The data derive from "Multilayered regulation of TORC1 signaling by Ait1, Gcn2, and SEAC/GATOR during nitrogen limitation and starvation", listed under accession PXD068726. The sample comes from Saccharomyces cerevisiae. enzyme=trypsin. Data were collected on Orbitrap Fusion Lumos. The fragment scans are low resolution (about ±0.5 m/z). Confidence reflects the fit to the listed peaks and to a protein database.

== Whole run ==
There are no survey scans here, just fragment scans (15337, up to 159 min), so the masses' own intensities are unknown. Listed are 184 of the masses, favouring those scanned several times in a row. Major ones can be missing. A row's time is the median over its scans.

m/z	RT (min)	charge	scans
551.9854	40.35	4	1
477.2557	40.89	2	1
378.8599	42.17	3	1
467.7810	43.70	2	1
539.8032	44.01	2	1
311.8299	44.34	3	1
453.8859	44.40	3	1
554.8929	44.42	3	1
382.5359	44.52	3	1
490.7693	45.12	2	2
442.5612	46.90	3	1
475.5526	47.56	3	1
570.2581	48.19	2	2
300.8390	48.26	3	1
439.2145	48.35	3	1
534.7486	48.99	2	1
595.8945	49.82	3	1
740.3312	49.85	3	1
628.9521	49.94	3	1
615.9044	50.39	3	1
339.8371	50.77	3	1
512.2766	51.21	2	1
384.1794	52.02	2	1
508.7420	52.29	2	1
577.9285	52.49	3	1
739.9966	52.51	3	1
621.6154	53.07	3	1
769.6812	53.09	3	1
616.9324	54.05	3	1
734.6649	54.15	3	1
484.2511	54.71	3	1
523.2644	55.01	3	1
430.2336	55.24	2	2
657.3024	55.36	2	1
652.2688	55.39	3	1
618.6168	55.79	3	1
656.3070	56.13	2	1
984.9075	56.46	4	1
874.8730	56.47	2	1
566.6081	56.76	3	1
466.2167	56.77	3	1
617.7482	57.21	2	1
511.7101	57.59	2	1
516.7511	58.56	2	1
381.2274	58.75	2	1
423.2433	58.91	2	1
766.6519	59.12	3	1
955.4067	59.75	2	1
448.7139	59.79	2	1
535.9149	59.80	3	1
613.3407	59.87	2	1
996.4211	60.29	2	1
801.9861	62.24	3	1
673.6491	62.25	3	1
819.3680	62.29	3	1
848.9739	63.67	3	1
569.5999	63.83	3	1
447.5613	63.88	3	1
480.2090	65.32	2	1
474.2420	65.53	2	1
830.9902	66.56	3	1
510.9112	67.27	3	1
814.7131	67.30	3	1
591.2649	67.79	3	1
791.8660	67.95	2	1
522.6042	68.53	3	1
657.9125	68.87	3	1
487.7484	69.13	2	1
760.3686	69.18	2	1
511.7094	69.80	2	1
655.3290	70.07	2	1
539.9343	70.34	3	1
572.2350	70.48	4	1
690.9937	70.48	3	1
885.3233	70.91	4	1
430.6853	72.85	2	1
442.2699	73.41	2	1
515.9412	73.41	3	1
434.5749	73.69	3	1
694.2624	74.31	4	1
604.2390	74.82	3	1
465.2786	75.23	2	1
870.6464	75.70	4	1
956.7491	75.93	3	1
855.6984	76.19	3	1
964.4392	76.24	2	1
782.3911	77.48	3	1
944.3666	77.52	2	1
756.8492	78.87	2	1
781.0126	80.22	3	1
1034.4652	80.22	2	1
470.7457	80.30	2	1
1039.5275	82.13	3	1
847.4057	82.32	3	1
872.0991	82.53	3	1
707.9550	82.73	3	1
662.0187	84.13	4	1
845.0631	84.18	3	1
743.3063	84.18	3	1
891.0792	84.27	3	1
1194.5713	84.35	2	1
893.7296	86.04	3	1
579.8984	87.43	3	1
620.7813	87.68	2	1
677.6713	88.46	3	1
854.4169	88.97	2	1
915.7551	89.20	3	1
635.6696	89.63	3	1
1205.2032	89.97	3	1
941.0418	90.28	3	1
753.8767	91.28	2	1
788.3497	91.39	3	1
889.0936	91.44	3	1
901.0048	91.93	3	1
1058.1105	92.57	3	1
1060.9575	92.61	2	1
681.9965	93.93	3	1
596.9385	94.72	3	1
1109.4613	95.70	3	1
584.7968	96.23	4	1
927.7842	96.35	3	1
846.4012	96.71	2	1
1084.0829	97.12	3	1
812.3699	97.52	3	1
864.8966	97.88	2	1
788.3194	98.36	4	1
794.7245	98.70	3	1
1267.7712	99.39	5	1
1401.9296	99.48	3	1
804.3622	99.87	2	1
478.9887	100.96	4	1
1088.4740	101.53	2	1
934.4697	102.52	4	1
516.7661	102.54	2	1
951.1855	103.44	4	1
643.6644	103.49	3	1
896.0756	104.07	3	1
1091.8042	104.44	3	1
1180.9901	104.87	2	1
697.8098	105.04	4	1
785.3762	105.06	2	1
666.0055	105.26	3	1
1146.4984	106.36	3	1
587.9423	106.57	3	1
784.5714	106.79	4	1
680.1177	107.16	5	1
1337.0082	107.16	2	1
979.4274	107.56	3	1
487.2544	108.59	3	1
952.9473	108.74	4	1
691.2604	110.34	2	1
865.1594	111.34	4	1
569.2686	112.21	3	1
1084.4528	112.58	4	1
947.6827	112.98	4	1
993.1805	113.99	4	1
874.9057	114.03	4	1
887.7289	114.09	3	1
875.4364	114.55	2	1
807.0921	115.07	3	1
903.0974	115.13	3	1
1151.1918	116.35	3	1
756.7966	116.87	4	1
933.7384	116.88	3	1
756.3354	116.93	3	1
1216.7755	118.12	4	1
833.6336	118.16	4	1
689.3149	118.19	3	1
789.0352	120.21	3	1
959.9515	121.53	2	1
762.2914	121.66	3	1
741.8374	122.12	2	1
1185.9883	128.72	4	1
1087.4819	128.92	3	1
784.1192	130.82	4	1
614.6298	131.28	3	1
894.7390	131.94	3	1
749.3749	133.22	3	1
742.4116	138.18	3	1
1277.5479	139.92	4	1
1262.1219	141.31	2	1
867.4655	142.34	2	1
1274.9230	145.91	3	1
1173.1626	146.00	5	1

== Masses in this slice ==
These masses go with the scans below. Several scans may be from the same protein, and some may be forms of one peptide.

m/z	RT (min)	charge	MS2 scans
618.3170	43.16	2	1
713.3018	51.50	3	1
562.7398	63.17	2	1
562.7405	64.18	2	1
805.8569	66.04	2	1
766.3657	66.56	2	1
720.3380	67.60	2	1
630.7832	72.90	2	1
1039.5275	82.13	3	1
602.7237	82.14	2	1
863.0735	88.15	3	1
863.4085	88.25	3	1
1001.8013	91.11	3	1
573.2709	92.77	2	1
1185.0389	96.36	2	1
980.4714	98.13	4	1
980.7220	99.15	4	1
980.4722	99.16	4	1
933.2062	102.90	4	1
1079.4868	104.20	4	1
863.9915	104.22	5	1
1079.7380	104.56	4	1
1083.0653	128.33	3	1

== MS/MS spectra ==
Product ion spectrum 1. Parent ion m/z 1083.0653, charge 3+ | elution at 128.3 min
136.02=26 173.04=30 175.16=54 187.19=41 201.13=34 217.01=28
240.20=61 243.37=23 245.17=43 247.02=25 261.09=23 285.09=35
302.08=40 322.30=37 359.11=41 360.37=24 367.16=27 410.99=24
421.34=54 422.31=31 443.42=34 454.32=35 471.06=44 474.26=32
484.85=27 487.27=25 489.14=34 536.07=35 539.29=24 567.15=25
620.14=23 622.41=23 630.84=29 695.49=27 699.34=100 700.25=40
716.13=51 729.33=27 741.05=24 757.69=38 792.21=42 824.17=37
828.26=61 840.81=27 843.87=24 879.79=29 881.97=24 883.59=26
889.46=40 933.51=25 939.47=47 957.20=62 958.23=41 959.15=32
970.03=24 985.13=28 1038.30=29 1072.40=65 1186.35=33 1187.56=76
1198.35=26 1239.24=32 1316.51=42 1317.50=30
Putative IDs:
1. GS(+79.97)LEGEDNGNSDGADGEMDEDDEEYDVFR as its M+1 isotope - 0.50
2. GSLEGEDNGNS(+79.97)DGADGEMDEDDEEYDVFR as its M+1 isotope - 0.45
The site of the modification is ambiguous.
Protein: Transcriptional activator HAP5 (HAP5, Q02516)
Peak labels for the first candidate: 175.16 y1 +R, 322.30 y2 +F, 421.34 y3 +V, 536.07 y4 +D, 699.34 y5 +Y, 828.26 y6 +E, 1072.40 y8 +DE, 1187.56 y9 +D, 1316.51 y10 +E, 240.20 b3-H3PO4, 729.33 b16-H3PO4++, 957.20 y7 or b19-H2O++, 136.02 Imm-Y, 700.25 y5 isotope, 1317.50 y10 isotope

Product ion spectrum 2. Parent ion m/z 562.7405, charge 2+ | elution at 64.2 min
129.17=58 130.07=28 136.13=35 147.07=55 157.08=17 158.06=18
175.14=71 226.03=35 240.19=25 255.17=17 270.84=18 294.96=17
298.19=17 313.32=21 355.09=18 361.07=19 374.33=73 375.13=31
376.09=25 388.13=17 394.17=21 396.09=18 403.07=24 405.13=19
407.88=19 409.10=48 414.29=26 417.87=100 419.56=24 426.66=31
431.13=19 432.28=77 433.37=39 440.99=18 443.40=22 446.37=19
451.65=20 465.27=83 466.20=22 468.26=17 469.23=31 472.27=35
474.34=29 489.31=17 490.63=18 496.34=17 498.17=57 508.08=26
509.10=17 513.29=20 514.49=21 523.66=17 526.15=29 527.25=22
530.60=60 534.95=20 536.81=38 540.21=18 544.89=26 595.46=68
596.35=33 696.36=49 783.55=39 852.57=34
Putative IDs:
1. SS(+79.97)SSTYGSIR - 0.40
2. S(+79.97)SSSTYGSIR - 0.35
3. SSS(+79.97)STYGSIR - 0.20
The site of the modification is ambiguous.
Protein: Uncharacterized membrane protein YDL180W (YDL180W, Q12301)
Peak labels for the first candidate: 175.14 y1 +R, 432.28 y4 +GSI, 595.46 y5 +Y, 298.19 y5++, 696.36 y6 +T, 783.55 y7 +S, 255.17 b2 +SS(+79.97), 158.06 y1-NH3, 414.29 y4-H2O, 157.08 b2-H3PO4 or y1-H2O, 136.13 Imm-Y, 596.35 y5 isotope

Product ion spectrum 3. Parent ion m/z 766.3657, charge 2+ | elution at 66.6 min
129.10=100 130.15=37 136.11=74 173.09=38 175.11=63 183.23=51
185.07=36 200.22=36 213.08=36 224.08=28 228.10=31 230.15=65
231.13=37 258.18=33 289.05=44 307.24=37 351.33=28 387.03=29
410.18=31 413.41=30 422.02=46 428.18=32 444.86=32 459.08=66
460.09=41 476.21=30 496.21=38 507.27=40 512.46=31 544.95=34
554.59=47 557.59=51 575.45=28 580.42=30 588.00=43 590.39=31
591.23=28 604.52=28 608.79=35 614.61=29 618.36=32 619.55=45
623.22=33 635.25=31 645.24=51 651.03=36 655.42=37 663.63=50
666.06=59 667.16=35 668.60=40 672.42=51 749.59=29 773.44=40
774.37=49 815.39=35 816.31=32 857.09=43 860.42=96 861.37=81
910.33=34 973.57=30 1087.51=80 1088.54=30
Putative IDs:
1. NN(+0.98)SQNLSQGEGNIR - 0.60
2. N(+0.98)NSQNLSQGEGNIR - 0.40
The site of the modification is ambiguous.
Protein: DNA replication licensing factor MCM4 (MCM4, P30665)
Peak labels for the first candidate: 175.11 y1 +R, 459.08 y4 +GNI, 645.24 y6 +GE, 773.44 y7 +Q, 387.03 y7++, 860.42 y8 +S, 973.57 y9 +L, 1087.51 y10 +N, 230.15 b2 +NN(+0.98), 672.42 b6, 213.08 b2-NH3, 289.05 a3, 1088.54 y10 isotope

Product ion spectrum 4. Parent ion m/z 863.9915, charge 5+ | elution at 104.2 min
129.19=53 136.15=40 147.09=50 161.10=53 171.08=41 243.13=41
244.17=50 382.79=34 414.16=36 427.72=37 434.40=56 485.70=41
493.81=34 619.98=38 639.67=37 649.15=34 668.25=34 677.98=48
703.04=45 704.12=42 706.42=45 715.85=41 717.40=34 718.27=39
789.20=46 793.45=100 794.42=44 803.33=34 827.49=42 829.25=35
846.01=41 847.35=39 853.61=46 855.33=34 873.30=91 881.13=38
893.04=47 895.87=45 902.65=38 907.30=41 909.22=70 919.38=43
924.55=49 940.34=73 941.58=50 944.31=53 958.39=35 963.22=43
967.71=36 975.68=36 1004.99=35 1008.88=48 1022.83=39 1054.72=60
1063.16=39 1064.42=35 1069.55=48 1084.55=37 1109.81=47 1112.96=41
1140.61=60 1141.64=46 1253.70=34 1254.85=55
Putative IDs:
1. STNQSNENDQS(+79.97)SLSQHNEKPGSAQFEHIAEFPFDSTVK as its M+1 isotope - 0.15
2. STNQSNENDQSS(+79.97)LSQHNEKPGSAQFEHIAEFPFDSTVK as its M+1 isotope - 0.15
3. STNQS(+79.97)NENDQSSLSQHNEKPGSAQFEHIAEFPFDSTVK as its M+1 isotope - 0.15
4. ST(+79.97)NQSNENDQSSLSQHNEKPGSAQFEHIAEFPFDSTVK as its M+1 isotope - 0.15
The site of the modification is ambiguous.
Protein: Sodium/potassium exporting P-type ATPase 1 (ENA1, P13587) (or a close relative), if the peptide is right
Peak labels for the first candidate: 147.09 y1 +K, 434.40 y4 +STV, 793.45 y7 +PFD, 1069.55 y9 +EF, 1140.61 y10 +A, 1253.70 y11 +I, 919.38 b16++, 161.10 a2, 794.42 y7 isotope, 1141.64 y10 isotope

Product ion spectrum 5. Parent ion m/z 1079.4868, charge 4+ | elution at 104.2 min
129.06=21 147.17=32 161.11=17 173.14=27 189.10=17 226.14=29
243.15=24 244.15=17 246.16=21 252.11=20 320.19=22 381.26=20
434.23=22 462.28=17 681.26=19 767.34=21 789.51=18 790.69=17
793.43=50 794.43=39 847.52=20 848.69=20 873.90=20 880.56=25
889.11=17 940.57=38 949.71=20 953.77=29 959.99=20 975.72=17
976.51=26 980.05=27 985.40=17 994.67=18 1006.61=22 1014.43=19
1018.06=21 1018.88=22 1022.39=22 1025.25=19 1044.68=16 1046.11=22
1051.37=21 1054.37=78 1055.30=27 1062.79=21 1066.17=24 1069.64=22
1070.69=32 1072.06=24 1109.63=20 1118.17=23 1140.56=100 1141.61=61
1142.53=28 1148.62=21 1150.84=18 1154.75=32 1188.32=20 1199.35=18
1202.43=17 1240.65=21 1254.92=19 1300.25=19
Putative IDs:
1. STNQS(+79.97)NENDQSSLSQHNEKPGSAQFEHIAEFPFDSTVK - 0.45
2. STNQSNENDQSSLS(+79.97)QHNEKPGSAQFEHIAEFPFDSTVK - 0.10
3. STNQSNENDQSS(+79.97)LSQHNEKPGSAQFEHIAEFPFDSTVK - 0.10
4. STNQSNENDQS(+79.97)SLSQHNEKPGSAQFEHIAEFPFDSTVK - 0.10
The site of the modification is ambiguous.
Protein: Sodium/potassium exporting P-type ATPase 1 (ENA1, P13587) (or a close relative), if the peptide is right
Peak labels for the first candidate: 147.17 y1 +K, 246.16 y2 +V, 434.23 y4 +ST, 793.43 y7 +PFD, 940.57 y8 +F, 1069.64 y9 +E, 1140.56 y10 +A, 1118.17 y20++, 189.10 b2 +ST, 161.11 a2, 1141.61 y10 isotope

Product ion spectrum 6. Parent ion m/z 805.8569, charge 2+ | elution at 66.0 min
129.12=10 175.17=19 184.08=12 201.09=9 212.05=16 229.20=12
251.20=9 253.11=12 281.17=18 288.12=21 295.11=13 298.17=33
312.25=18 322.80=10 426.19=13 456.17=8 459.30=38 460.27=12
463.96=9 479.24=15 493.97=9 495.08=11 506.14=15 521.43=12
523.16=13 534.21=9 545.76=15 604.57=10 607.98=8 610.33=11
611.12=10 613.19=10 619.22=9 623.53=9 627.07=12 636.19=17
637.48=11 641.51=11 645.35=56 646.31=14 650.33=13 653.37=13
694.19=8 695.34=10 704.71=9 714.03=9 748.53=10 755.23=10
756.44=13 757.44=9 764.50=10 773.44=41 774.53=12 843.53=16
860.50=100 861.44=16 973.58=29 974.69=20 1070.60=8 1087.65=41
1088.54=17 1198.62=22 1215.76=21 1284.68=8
Putative IDs:
1. NNS(+79.97)QNLSQGEGNIR - 0.99
Protein: DNA replication licensing factor MCM4 (MCM4, P30665)
Peak labels: 175.17 y1 +R, 288.12 y2 +I, 459.30 y4 +GN, 645.35 y6 +GE, 773.44 y7 +Q, 860.50 y8 +S, 973.58 y9 +L, 1087.65 y10 +N, 1215.76 y11 +Q, 229.20 b2 +NN, 756.44 y7-NH3, 1070.60 y10-NH3, 1198.62 y11-NH3, 1284.68 y12-H3PO4, 212.05 b2-NH3, 298.17 b3-H3PO4, 426.19 b4-H3PO4, 506.14 b4-H2O, 653.37 b6-H3PO4, 201.09 a2, 610.33 a5, 460.27 y4 isotope, 646.31 y6 isotope, 774.53 y7 isotope, 861.44 y8 isotope, 974.69 y9 isotope, 1088.54 y10 isotope

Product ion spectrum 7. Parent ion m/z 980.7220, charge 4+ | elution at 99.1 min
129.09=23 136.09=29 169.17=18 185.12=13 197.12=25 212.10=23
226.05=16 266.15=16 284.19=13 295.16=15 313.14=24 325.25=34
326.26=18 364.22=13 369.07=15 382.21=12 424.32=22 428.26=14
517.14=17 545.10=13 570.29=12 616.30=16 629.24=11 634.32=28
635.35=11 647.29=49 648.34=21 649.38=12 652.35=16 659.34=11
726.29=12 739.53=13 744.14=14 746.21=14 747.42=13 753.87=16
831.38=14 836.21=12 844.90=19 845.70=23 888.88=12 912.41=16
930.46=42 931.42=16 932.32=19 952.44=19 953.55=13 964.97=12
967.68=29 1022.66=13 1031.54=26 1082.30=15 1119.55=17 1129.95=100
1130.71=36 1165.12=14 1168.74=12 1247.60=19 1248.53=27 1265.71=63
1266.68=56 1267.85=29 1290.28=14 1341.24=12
Putative IDs:
1. AS(+79.97)LDYDPSVPNTSYAPVQSASPVVKPTDNTSSSSNKK as its M+1 isotope - 0.45
2. ASLDYDPS(+79.97)VPNTSYAPVQSASPVVKPTDNTSSSSNKK as its M+1 isotope - 0.15
3. ASLDYDPSVPNTS(+79.97)YAPVQSASPVVKPTDNTSSSSNKK as its M+1 isotope - 0.15
4. ASLDYDPSVPNT(+79.97)SYAPVQSASPVVKPTDNTSSSSNKK as its M+1 isotope - 0.15
The site of the modification is ambiguous.
Protein: Tricalbin-3 (TCB3, Q03640)
Peak labels for the first candidate: 952.44 y9, 1168.74 y11 +TD, 1265.71 y12 +P, 844.90 y16++, 967.68 y19++ +SAS, 1031.54 y20++ +Q, 1129.95 y22++ +PV, 1290.28 y25++ +SYA, 932.32 y27+++ +NT, 129.09 y1-H2O, 1247.60 y12-H2O, 1248.53 y12-NH3, 647.29 b6-H3PO4, 930.46 b9-H3PO4, 369.07 b4-H3PO4 or y7++, 1165.12 y23++ or b23-H3PO4++, 136.09 Imm-Y, 648.34 b6-H3PO4 isotope, 931.42 b9-H3PO4 isotope, 953.55 y9 isotope, 1266.68 y12 isotope

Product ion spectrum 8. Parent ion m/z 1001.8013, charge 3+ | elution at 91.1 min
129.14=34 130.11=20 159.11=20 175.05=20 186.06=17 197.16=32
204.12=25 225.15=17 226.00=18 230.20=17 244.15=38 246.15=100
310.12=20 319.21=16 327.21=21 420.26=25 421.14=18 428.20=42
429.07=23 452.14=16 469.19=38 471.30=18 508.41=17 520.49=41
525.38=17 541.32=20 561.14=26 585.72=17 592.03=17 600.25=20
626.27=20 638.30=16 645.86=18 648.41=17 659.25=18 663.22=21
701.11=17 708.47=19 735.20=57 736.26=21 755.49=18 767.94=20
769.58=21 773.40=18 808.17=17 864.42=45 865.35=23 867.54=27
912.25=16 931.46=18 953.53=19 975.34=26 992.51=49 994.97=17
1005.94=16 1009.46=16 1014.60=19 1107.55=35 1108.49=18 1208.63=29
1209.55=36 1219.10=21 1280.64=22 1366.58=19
Putative IDs:
1. QLKTS(+79.97)PLTGATNSAADSATDQESSSLDAR as its M+1 isotope - 0.30
2. QLKTSPLT(+79.97)GATNSAADSATDQESSSLDAR as its M+1 isotope - 0.25
3. QLKTSPLTGATNS(+79.97)AADSATDQESSSLDAR as its M+1 isotope - 0.20
4. QLKTSPLTGAT(+79.97)NSAADSATDQESSSLDAR as its M+1 isotope - 0.10
The site of the modification is ambiguous.
Protein: HMG2-induced ER-remodeling protein 1 (HER1, Q12276)
Peak labels for the first candidate: 175.05 y1 +R, 246.15 y2 +A, 561.14 y5 +SLD, 648.41 y6 +S, 864.42 y8 +ES, 992.51 y9 +Q, 1107.55 y10 +D, 1208.63 y11 +T, 1366.58 y13 +SA, 471.30 b4, 638.30 b5 +S(+79.97), 1005.94 b20++, 767.94 y15-H2O++, 225.15 b2-NH3, 319.21 b6-H3PO4++, 931.46 b8-H2O, 735.20 y7 or b6, 865.35 y8 isotope, 1108.49 y10 isotope

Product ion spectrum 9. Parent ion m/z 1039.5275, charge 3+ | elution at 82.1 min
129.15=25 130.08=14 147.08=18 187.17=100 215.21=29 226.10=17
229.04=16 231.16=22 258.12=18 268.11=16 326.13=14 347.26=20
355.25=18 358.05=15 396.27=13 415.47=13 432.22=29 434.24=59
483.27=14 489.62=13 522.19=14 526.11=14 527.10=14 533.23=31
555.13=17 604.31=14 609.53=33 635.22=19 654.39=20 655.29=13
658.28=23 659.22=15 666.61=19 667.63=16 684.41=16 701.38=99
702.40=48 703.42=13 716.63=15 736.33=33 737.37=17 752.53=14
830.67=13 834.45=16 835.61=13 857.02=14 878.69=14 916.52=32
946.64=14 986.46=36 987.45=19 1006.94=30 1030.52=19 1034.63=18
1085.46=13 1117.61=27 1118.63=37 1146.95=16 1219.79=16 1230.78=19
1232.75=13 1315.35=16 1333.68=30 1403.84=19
Putative IDs:
1. TIAS(+79.97)PQRPLSGQNVNNELSNSKPAVSAEK - 0.95
Protein: HMG2-induced ER-remodeling protein 1 (HER1, Q12276)
Peak labels: 147.08 y1 +K, 347.26 y3 +AE, 434.24 y4 +S, 533.23 y5 +V, 604.31 y6 +A, 701.38 y7 +P, 415.47 y8++ +K, 916.52 y9 +S, 1030.52 y10 +N, 1117.61 y11 +S, 1230.78 y12 +L, 215.21 b2 +TI, 834.45 b7, 129.15 y1-H2O, 684.41 y7-NH3, 268.11 b3-H2O, 355.25 b4-H3PO4, 736.33 b7-H3PO4, 946.64 b9-H3PO4, 716.63 b14-H3PO4++, 830.67 b16-H3PO4++, 187.17 a2, 258.12 y2-H2O or a3, 1006.94 parent-H3PO4+++, 702.40 y7 isotope

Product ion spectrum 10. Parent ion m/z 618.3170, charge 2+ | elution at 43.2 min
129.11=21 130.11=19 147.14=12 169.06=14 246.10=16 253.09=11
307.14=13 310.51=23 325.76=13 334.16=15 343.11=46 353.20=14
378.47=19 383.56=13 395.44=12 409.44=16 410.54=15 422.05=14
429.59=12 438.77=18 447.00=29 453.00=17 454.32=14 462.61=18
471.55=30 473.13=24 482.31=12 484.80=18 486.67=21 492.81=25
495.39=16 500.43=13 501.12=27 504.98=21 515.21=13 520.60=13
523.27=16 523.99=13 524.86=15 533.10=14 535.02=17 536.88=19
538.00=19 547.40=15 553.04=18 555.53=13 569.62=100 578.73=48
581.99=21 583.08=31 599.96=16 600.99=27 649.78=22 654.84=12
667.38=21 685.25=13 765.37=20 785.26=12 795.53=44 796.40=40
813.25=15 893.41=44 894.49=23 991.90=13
Putative IDs:
1. IRT(+79.97)AQDQPVK - 0.90
Protein: HMG2-induced ER-remodeling protein 1 (HER1, Q12276)
Peak labels: 147.14 y1 +K, 246.10 y2 +V, 343.11 y3 +P, 471.55 y4 +Q, 785.26 y7 +AQD, 765.37 b6, 893.41 b7 +Q, 129.11 y1-H2O, 454.32 y4-NH3, 253.09 b2-NH3, 353.20 b3-H3PO4, 667.38 b6-H3PO4, 795.53 b7-H3PO4, 569.62 parent-H3PO4++, 894.49 b7 isotope

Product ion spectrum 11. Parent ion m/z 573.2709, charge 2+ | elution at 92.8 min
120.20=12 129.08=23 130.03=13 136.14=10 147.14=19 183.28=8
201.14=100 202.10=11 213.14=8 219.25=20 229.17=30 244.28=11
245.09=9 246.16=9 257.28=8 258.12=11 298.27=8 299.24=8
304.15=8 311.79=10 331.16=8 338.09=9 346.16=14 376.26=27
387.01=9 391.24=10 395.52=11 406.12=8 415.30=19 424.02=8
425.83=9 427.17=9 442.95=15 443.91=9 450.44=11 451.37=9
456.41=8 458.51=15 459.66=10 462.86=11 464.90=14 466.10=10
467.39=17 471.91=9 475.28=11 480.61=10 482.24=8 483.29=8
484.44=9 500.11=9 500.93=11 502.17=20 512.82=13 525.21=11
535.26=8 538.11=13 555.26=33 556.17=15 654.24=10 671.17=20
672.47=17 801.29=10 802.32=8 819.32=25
Putative IDs:
1. DIFVASS(+79.97)AQK - 0.50
2. DIFVAS(+79.97)SAQK - 0.50
The site of the modification is ambiguous.
Protein: Tricalbin-3 (TCB3, Q03640)
Peak labels for the first candidate: 147.14 y1 +K, 346.16 y3 +AQ, 671.17 y6 +ASS(+79.97), 229.17 b2 +DI, 376.26 b3 +F, 475.28 b4 +V, 129.08 y1-H2O, 258.12 y2-NH3, 415.30 y4-H3PO4, 502.17 y5-H3PO4, 672.47 y7-H3PO4, 819.32 y8-H3PO4, 201.14 a2, 120.20 Imm-F

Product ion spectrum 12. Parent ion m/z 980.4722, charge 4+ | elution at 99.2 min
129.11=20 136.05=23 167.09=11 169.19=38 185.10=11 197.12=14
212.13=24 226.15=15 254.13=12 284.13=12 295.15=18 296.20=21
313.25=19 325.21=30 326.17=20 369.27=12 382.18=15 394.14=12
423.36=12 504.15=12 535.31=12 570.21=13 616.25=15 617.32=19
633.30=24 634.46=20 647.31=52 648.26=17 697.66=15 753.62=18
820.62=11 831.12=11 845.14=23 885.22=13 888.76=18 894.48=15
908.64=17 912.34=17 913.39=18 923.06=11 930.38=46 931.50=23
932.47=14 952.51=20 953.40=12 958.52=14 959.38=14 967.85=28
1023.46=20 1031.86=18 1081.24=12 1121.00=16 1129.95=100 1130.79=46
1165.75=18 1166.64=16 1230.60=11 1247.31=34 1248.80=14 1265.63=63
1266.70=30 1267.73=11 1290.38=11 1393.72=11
Putative IDs:
1. AS(+79.97)LDYDPSVPNTSYAPVQSASPVVKPTDNTSSSSNKK - 0.40
2. ASLDYDPSVPNTS(+79.97)YAPVQSASPVVKPTDNTSSSSNKK - 0.15
3. ASLDYDPS(+79.97)VPNTSYAPVQSASPVVKPTDNTSSSSNKK - 0.15
4. ASLDYDPSVPNT(+79.97)SYAPVQSASPVVKPTDNTSSSSNKK - 0.10
The site of the modification is ambiguous.
Protein: Tricalbin-3 (TCB3, Q03640)
Peak labels for the first candidate: 952.51 y9, 1265.63 y12 +PTD, 1393.72 y13 +K, 845.14 y16++ +PVV, 967.85 y19++ +SAS, 1031.86 y20++ +Q, 1081.24 y21++ +V, 1129.95 y22++ +P, 753.62 y22+++, 1290.38 y25++ +SYA, 129.11 y1-H2O, 254.13 b3-H3PO4, 647.31 b6-H3PO4, 930.38 b9-H3PO4, 1023.46 b20-H3PO4++, 369.27 b4-H3PO4 or y7++, 633.30 y6-NH3 or y12++, 136.05 Imm-Y, 648.26 b6-H3PO4 isotope, 931.50 b9-H3PO4 isotope, 953.40 y9 isotope, 1266.70 y12 isotope

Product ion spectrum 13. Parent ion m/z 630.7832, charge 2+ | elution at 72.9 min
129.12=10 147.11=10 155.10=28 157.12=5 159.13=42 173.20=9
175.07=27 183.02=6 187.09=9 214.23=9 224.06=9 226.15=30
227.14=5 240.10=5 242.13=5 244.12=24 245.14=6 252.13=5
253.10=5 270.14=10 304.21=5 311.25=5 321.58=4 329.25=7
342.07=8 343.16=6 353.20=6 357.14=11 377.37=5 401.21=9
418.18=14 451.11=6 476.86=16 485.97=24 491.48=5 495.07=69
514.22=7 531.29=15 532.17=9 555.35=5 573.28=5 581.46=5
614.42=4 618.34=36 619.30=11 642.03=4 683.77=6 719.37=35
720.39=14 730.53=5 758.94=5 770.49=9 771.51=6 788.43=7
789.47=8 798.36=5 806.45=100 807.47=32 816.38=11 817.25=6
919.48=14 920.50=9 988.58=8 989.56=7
Putative IDs:
1. SS(+79.97)SISTSLNER - 0.50
2. S(+79.97)SSISTSLNER - 0.35
3. SSS(+79.97)ISTSLNER - 0.10
The site of the modification is ambiguous.
Protein: HMG2-induced ER-remodeling protein 1 (HER1, Q12276)
Peak labels for the first candidate: 175.07 y1 +R, 304.21 y2 +E, 418.18 y3 +N, 531.29 y4 +L, 618.34 y5 +S, 719.37 y6 +T, 806.45 y7 +S, 919.48 y8 +I, 342.07 b3 +SS(+79.97)S, 401.21 y3-NH3, 788.43 y7-H2O, 789.47 y7-NH3, 244.12 b3-H3PO4, 357.14 b4-H3PO4, 619.30 y5 isotope, 720.39 y6 isotope, 807.47 y7 isotope, 920.50 y8 isotope

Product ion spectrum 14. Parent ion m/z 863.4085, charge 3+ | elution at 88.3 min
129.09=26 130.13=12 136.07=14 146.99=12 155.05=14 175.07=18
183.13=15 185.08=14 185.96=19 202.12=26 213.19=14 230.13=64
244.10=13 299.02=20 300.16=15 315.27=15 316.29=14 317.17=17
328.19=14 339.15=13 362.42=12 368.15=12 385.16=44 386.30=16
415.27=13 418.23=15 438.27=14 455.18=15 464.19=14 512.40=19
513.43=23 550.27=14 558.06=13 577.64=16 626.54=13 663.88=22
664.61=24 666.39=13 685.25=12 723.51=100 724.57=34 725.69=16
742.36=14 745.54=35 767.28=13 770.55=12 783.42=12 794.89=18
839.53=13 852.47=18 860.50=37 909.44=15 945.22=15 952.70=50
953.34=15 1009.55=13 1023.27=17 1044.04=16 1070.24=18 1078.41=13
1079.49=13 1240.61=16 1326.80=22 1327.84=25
Putative IDs:
1. NDSSS(+79.97)ISNNVYSSEYHPIKPLR as its M+1 isotope - 0.35
2. NDSS(+79.97)SISNNVYSSEYHPIKPLR as its M+1 isotope - 0.30
3. NDSSS(+79.97)ISNN(+0.98)VYSSEYHPIKPLR - 0.15
4. NDS(+79.97)SSISNNVYSSEYHPIKPLR as its M+1 isotope - 0.10
Protein: Uncharacterized membrane protein YDL180W (YDL180W, Q12301)
Peak labels for the first candidate: 175.07 y1 +R, 385.16 y3 +PL, 513.43 y4 +K, 626.54 y5 +I, 723.51 y6 +P, 362.42 y6++, 860.50 y7 +H, 512.40 y8++ +Y, 1326.80 y11 +SSE, 663.88 y11++, 745.54 y12++ +Y, 794.89 y13++ +V, 909.44 y15++ +NN, 952.70 y16++ +S, 230.13 b2 +ND, 317.17 b3 +S, 368.15 y3-NH3, 299.02 b3-H2O, 202.12 a2, 136.07 Imm-Y, 386.30 y3 isotope, 724.57 y6 isotope

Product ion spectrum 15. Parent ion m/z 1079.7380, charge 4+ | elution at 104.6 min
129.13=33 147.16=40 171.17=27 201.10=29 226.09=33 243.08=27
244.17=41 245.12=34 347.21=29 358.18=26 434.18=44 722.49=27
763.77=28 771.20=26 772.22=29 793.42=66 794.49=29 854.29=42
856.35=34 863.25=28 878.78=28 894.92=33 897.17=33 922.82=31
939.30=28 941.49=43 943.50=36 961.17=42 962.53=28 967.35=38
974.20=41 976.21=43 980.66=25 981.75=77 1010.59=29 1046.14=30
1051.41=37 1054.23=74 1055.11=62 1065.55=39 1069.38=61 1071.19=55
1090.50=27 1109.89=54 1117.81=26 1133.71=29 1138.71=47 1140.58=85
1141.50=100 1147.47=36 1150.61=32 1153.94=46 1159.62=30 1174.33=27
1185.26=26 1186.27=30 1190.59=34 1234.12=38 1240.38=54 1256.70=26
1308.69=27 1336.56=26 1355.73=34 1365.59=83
Putative IDs:
1. STNQS(+79.97)NENDQSSLSQHNEKPGSAQFEHIAEFPFDSTVK as its M+1 isotope - 0.25
2. S(+79.97)TNQSNENDQSSLSQHNEKPGSAQFEHIAEFPFDSTVK as its M+1 isotope - 0.25
3. ST(+79.97)NQSNENDQSSLSQHNEKPGSAQFEHIAEFPFDSTVK as its M+1 isotope - 0.15
4. STNQSNENDQS(+79.97)SLSQHNEKPGSAQFEHIAEFPFDSTVK as its M+1 isotope - 0.05
The site of the modification is ambiguous.
Protein: Sodium/potassium exporting P-type ATPase 1 (ENA1, P13587) (or a close relative), if the peptide is right
Peak labels for the first candidate: 147.16 y1 +K, 347.21 y3 +TV, 434.18 y4 +S, 793.42 y7 +PFD, 1140.58 y10 +AEF, 1054.23 y19++, 1153.94 b20++, 129.13 y1-H2O, 171.17 b2-H2O, 794.49 y7 isotope

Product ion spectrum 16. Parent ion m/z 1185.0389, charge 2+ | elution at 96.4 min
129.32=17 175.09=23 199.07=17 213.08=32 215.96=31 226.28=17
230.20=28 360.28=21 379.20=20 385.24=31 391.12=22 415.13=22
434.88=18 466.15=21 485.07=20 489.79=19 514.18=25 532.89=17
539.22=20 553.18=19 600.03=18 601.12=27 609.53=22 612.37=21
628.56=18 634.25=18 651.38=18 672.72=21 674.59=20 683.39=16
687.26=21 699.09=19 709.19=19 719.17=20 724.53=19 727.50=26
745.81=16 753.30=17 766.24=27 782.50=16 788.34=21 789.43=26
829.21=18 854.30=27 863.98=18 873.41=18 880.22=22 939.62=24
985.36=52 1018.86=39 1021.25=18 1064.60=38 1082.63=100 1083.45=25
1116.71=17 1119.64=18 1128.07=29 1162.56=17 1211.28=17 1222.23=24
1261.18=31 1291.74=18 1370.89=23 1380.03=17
Putative IDs:
1. SGVNTLDTSSSS(+79.97)APPSEASEPLR - 0.30
2. SGVNTLDTSSS(+79.97)SAPPSEASEPLR - 0.15
3. SGVNTLDTSS(+79.97)SSAPPSEASEPLR - 0.15
4. S(+79.97)GVNTLDTSSSSAPPSEASEPLR - 0.10
The site of the modification is ambiguous.
Protein: DNA replication licensing factor MCM4 (MCM4, P30665), if the peptide is right
Peak labels for the first candidate: 175.09 y1 +R, 385.24 y3 +PL, 514.18 y4 +E, 601.12 y5 +S, 985.36 y9, 1082.63 y10 +P, 687.26 b7, 788.34 b8 +T, 215.96 a3, 1083.45 y10 isotope

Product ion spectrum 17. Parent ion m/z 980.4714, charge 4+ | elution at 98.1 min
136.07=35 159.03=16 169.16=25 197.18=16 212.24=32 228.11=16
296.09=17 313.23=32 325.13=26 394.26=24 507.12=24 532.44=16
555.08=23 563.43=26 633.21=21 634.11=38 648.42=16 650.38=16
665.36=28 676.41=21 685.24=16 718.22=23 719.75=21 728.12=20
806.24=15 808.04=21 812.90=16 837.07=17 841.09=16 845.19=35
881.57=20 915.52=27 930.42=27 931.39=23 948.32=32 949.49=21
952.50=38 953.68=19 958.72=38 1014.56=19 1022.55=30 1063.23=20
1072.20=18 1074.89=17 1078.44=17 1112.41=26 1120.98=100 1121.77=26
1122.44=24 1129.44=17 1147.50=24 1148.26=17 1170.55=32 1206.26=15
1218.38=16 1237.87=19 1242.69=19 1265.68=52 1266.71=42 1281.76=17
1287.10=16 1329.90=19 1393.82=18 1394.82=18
Putative IDs:
1. ASLDYDPSVPNTSYAPVQSAS(+79.97)PVVKPTDNTSSSSNKK - 0.75
2. ASLDYDPSVPNTSYAPVQS(+79.97)ASPVVKPTDNTSSSSNKK - 0.10
The site of the modification is ambiguous.
Protein: Tricalbin-3 (TCB3, Q03640)
Peak labels for the first candidate: 563.43 y5, 650.38 y6 +S, 952.50 y9 +NTS, 1265.68 y12 +PTD, 1393.82 y13 +K, 845.19 y16++ +PVV, 1120.98 y21++, 1287.10 y24++ +YAP, 159.03 b2 +AS, 665.36 b6, 1022.55 y20-H3PO4++, 1237.87 y24-H3PO4++, 930.42 b9-H2O, 1242.69 b12-H2O, 958.72 y19-H3PO4++ or y28-H3PO4+++, 136.07 Imm-Y, 1266.71 y12 isotope, 1394.82 y13 isotope

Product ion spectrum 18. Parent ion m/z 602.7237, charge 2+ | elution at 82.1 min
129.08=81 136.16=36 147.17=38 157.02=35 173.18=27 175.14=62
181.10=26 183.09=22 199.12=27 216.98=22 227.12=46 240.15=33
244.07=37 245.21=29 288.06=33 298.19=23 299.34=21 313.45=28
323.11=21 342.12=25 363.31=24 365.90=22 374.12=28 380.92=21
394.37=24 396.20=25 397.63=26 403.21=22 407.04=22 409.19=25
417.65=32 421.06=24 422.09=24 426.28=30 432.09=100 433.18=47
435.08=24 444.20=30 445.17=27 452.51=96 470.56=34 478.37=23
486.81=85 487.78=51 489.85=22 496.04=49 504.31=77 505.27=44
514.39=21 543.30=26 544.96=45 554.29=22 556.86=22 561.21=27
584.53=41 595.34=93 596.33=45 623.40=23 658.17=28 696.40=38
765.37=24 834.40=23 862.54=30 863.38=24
Putative IDs:
1. S(+79.97)SSS(+79.97)TYGSIR - 0.50
2. SS(+79.97)SS(+79.97)TYGSIR - 0.40
The site of the modification is ambiguous.
Protein: Uncharacterized membrane protein YDL180W (YDL180W, Q12301)
Peak labels for the first candidate: 175.14 y1 +R, 595.34 y5, 298.19 y5++, 696.40 y6 +T, 863.38 y7 +S(+79.97), 342.12 b3 +S(+79.97)SS, 765.37 y7-H3PO4, 157.02 b2-H3PO4, 244.07 b3-H3PO4, 227.12 a2, 136.16 Imm-Y, 596.33 y5 isotope

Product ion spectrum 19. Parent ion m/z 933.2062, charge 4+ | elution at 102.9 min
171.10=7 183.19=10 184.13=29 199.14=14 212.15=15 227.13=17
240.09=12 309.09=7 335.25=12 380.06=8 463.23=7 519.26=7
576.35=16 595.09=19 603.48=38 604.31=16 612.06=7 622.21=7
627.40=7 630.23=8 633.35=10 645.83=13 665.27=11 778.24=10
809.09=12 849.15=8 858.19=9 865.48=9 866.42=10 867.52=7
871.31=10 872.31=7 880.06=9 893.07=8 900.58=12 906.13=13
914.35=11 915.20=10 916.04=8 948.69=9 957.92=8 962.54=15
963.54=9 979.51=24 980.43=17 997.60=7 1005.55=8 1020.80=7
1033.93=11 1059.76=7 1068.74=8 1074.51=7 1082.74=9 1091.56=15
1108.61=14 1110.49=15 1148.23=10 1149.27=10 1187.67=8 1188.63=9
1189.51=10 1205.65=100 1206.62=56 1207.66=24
Putative IDs:
1. NPPAIDNNNKLDHTTLS(+79.97)PISTSIPENSSDLQTSK as its M+1 isotope - 0.60
2. NPPAIDNNNKLDHT(+79.97)TLSPISTSIPENSSDLQTSK as its M+1 isotope - 0.10
3. NPPAIDNNNKLDHTT(+79.97)LSPISTSIPENSSDLQTSK as its M+1 isotope - 0.10
4. NPPAIDNNNKLDHTTLSPIS(+79.97)TSIPENSSDLQTSK as its M+1 isotope - 0.05
The site of the modification is ambiguous.
Protein: GTPase-activating protein SAC7 (SAC7, P17121)
Peak labels for the first candidate: 335.25 y3 +TSK, 463.23 y4 +Q, 576.35 y5 +L, 865.48 y8 +SSD, 979.51 y9 +N, 1108.61 y10 +E, 1205.65 y11 +P, 603.48 y11++, 212.15 b2 +NP, 309.09 b3 +P, 880.06 b16++, 1068.74 b19++ +S(+79.97)PI, 1091.56 y10-NH3, 1188.63 y11-NH3, 1059.76 b19-H2O++, 184.13 a2, 980.43 y9 isotope, 1206.62 y11 isotope

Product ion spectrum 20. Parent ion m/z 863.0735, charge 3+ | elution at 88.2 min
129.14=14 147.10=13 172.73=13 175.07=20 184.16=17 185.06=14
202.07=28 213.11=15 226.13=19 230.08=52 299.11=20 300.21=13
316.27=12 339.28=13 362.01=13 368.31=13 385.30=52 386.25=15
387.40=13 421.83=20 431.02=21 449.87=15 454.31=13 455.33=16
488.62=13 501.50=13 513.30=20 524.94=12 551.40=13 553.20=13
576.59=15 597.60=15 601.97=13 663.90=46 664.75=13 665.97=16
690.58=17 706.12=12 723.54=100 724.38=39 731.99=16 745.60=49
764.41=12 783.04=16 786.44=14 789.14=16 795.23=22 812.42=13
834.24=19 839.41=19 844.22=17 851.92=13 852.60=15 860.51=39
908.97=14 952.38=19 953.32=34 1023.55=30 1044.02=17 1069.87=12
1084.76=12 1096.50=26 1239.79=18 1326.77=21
Putative IDs:
1. NDS(+79.97)SSISNNVYSSEYHPIKPLR - 0.40
2. NDSSS(+79.97)ISNNVYSSEYHPIKPLR - 0.30
3. NDSS(+79.97)SISNNVYSSEYHPIKPLR - 0.20
4. NDSSSIS(+79.97)NNVYSSEYHPIKPLR - 0.05
The site of the modification is ambiguous.
Protein: Uncharacterized membrane protein YDL180W (YDL180W, Q12301)
Peak labels for the first candidate: 175.07 y1 +R, 385.30 y3 +PL, 513.30 y4 +K, 723.54 y6 +PI, 860.51 y7 +H, 431.02 y7++, 1023.55 y8 +Y, 1239.79 y10 +SE, 1326.77 y11 +S, 663.90 y11++, 745.60 y12++ +Y, 795.23 y13++ +V, 851.92 y14++ +N, 908.97 y15++ +N, 952.38 y16++ +S, 1096.50 y19++ +SSI, 230.08 b2 +ND, 783.04 b14++, 368.31 y3-NH3, 213.11 b2-NH3, 299.11 b3-H3PO4, 553.20 b5-H2O, 202.07 a2, 386.25 y3 isotope, 724.38 y6 isotope

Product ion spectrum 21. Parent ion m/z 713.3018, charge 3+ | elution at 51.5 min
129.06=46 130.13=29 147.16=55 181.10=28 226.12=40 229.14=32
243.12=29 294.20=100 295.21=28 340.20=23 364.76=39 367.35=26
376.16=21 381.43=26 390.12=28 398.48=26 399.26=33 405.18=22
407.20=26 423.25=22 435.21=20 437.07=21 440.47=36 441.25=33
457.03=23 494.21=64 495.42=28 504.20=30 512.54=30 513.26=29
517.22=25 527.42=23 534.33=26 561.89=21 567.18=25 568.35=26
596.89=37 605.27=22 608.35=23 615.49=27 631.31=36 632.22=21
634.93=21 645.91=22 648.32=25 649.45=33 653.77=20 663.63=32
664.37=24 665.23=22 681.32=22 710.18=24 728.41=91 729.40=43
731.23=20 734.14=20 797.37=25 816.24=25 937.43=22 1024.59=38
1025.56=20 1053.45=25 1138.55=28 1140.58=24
Putative IDs:
1. QNNNNNNANSGTS(+79.97)PHAEFK - 0.95
Protein: GTPase-activating protein SAC7 (SAC7, P17121)
Peak labels: 147.16 y1 +K, 294.20 y2 +F, 423.25 y3 +E, 494.21 y4 +A, 631.31 y5 +H, 728.41 y6 +P, 364.76 y6++, 1053.45 y9 +GTS(+79.97), 527.42 y9++, 1140.58 y10 +S, 663.63 y12++ +AN, 243.12 b2 +QN, 129.06 y1-H2O, 405.18 y3-H2O, 797.37 y7-H3PO4, 399.26 y7-H3PO4++, 226.12 b2-NH3, 567.18 b5-H2O, 681.32 b6-H2O, 534.33 b10-H2O++, 729.40 y6 isotope

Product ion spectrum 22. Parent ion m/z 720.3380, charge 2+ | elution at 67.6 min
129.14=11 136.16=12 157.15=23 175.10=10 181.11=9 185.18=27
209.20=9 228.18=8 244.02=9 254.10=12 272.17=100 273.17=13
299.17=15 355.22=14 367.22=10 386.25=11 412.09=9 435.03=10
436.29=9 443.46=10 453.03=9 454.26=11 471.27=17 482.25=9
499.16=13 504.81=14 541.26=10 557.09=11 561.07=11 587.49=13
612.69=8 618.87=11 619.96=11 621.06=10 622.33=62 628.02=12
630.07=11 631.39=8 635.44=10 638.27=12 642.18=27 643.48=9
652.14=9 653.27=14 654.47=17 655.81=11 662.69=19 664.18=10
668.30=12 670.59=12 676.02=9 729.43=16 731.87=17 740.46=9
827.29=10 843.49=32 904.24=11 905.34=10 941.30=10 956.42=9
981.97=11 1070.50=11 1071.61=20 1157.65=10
Putative IDs:
1. SPSNLNSTSVT(+79.97)PR - 0.99
Protein: Tricalbin-3 (TCB3, Q03640)
Peak labels: 175.10 y1 +R, 453.03 y3 +T(+79.97)P, 740.46 y6 +TSV, 827.29 y7 +S, 941.30 y8 +N, 185.18 b2 +SP, 386.25 b4 +SN, 499.16 b5 +L, 355.22 y3-H3PO4, 454.26 y4-H3PO4, 541.26 y5-H3PO4, 622.33 y5-NH3, 729.43 y7-H3PO4, 843.49 y8-H3PO4, 956.42 y9-H3PO4, 1157.65 y11-H3PO4, 482.25 b5-NH3, 244.02 a3, 157.15 a2 or y1-H2O, 254.10 b3-H2O or y2-H2O, 272.17 y2 or b3, 471.27 a5 or y8++, 1070.50 b11-H3PO4 or y10-H3PO4

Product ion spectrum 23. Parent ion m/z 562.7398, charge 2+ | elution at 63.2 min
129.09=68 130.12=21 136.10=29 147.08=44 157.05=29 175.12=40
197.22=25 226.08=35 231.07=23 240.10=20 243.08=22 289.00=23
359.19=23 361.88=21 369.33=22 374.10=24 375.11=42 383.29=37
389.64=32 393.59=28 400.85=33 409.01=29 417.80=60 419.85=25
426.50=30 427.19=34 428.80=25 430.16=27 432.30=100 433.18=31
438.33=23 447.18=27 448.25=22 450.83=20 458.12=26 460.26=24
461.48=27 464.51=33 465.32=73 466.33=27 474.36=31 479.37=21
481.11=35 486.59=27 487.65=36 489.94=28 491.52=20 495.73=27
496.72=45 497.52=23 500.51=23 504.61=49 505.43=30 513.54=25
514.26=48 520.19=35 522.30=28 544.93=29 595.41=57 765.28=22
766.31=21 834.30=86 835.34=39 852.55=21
Putative IDs:
1. SSSS(+79.97)TYGSIR - 0.35
2. SSSST(+79.97)YGSIR - 0.20
3. S(+79.97)SSSTYGSIR - 0.20
4. SS(+79.97)SSTYGSIR - 0.15
The site of the modification is ambiguous.
Protein: Uncharacterized membrane protein YDL180W (YDL180W, Q12301)
Peak labels for the first candidate: 432.30 y4, 595.41 y5 +Y, 383.29 y7-H3PO4++, 157.05 b2-H2O, 147.08 a2, 175.12 y1 or b2, 852.55 y8-H3PO4 or b9-H3PO4, 136.10 Imm-Y, 433.18 y4 isotope

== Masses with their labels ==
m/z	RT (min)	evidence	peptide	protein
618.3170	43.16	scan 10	IRT(+79.97)AQDQPVK	HER1
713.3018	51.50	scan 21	QNNNNNNANSGTS(+79.97)PHAEFK	SAC7
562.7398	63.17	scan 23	SSSS(+79.97)TYGSIR (site uncertain)	YDL180W
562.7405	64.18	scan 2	SS(+79.97)SSTYGSIR (site uncertain)	YDL180W
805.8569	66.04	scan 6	NNS(+79.97)QNLSQGEGNIR	MCM4
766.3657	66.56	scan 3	NN(+0.98)SQNLSQGEGNIR (site uncertain)	MCM4
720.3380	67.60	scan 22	SPSNLNSTSVT(+79.97)PR	TCB3
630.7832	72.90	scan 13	SS(+79.97)SISTSLNER (site uncertain)	HER1
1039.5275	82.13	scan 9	TIAS(+79.97)PQRPLSGQNVNNELSNSKPAVSAEK	HER1
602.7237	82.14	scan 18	S(+79.97)SSS(+79.97)TYGSIR (site uncertain)	YDL180W
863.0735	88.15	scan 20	NDS(+79.97)SSISNNVYSSEYHPIKPLR (site uncertain)	YDL180W
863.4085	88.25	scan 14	NDSSS(+79.97)ISNNVYSSEYHPIKPLR as its M+1 isotope (modification uncertain)	YDL180W
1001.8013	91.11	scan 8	QLKTS(+79.97)PLTGATNSAADSATDQESSSLDAR as its M+1 isotope (site uncertain)	HER1
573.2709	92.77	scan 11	DIFVASS(+79.97)AQK (site uncertain)	TCB3
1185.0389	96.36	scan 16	SGVNTLDTSSSS(+79.97)APPSEASEPLR (only a guess)	MCM4, if the peptide is right
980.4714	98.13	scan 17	ASLDYDPSVPNTSYAPVQSAS(+79.97)PVVKPTDNTSSSSNKK (site uncertain)	TCB3
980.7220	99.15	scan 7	AS(+79.97)LDYDPSVPNTSYAPVQSASPVVKPTDNTSSSSNKK as its M+1 isotope (site uncertain)	TCB3
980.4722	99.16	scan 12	AS(+79.97)LDYDPSVPNTSYAPVQSASPVVKPTDNTSSSSNKK (site uncertain)	TCB3
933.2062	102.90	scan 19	NPPAIDNNNKLDHTTLS(+79.97)PISTSIPENSSDLQTSK as its M+1 isotope (site uncertain)	SAC7
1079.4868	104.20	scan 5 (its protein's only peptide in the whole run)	STNQS(+79.97)NENDQSSLSQHNEKPGSAQFEHIAEFPFDSTVK (only a guess)	ENA1 (or a close relative), if the peptide is right (rests on one peptide)
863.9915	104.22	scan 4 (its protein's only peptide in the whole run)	STNQSNENDQS(+79.97)SLSQHNEKPGSAQFEHIAEFPFDSTVK as its M+1 isotope (only a guess)	ENA1 (or a close relative), if the peptide is right (rests on one peptide)
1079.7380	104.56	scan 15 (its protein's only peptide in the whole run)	STNQS(+79.97)NENDQSSLSQHNEKPGSAQFEHIAEFPFDSTVK as its M+1 isotope (only a guess)	ENA1 (or a close relative), if the peptide is right (rests on one peptide)
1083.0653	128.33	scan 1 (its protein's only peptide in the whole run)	GS(+79.97)LEGEDNGNSDGADGEMDEDDEEYDVFR as its M+1 isotope (site uncertain)	HAP5 (rests on one peptide)

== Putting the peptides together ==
- Scans 2, 14, 18, 20 and 23: 2 peptides of Uncharacterized membrane protein YDL180W (YDL180W, Q12301). These scans cover residues 221-252 of its 547 residues.
- Scans 7, 11, 12, 17 and 22: 3 peptides of Tricalbin-3 (TCB3, Q03640). These scans cover residues 91-100 and 1340-1389 of its 1545 residues.
- Scans 8, 9, 10 and 13: 4 peptides of HMG2-induced ER-remodeling protein 1 (HER1, Q12276). These scans cover residues 58-86, 126-135, 155-165 and 414-442 of its 1246 residues.
- Scans 19 and 21: 2 peptides of GTPase-activating protein SAC7 (SAC7, P17121). These scans cover residues 87-105 and 444-477 of its 654 residues.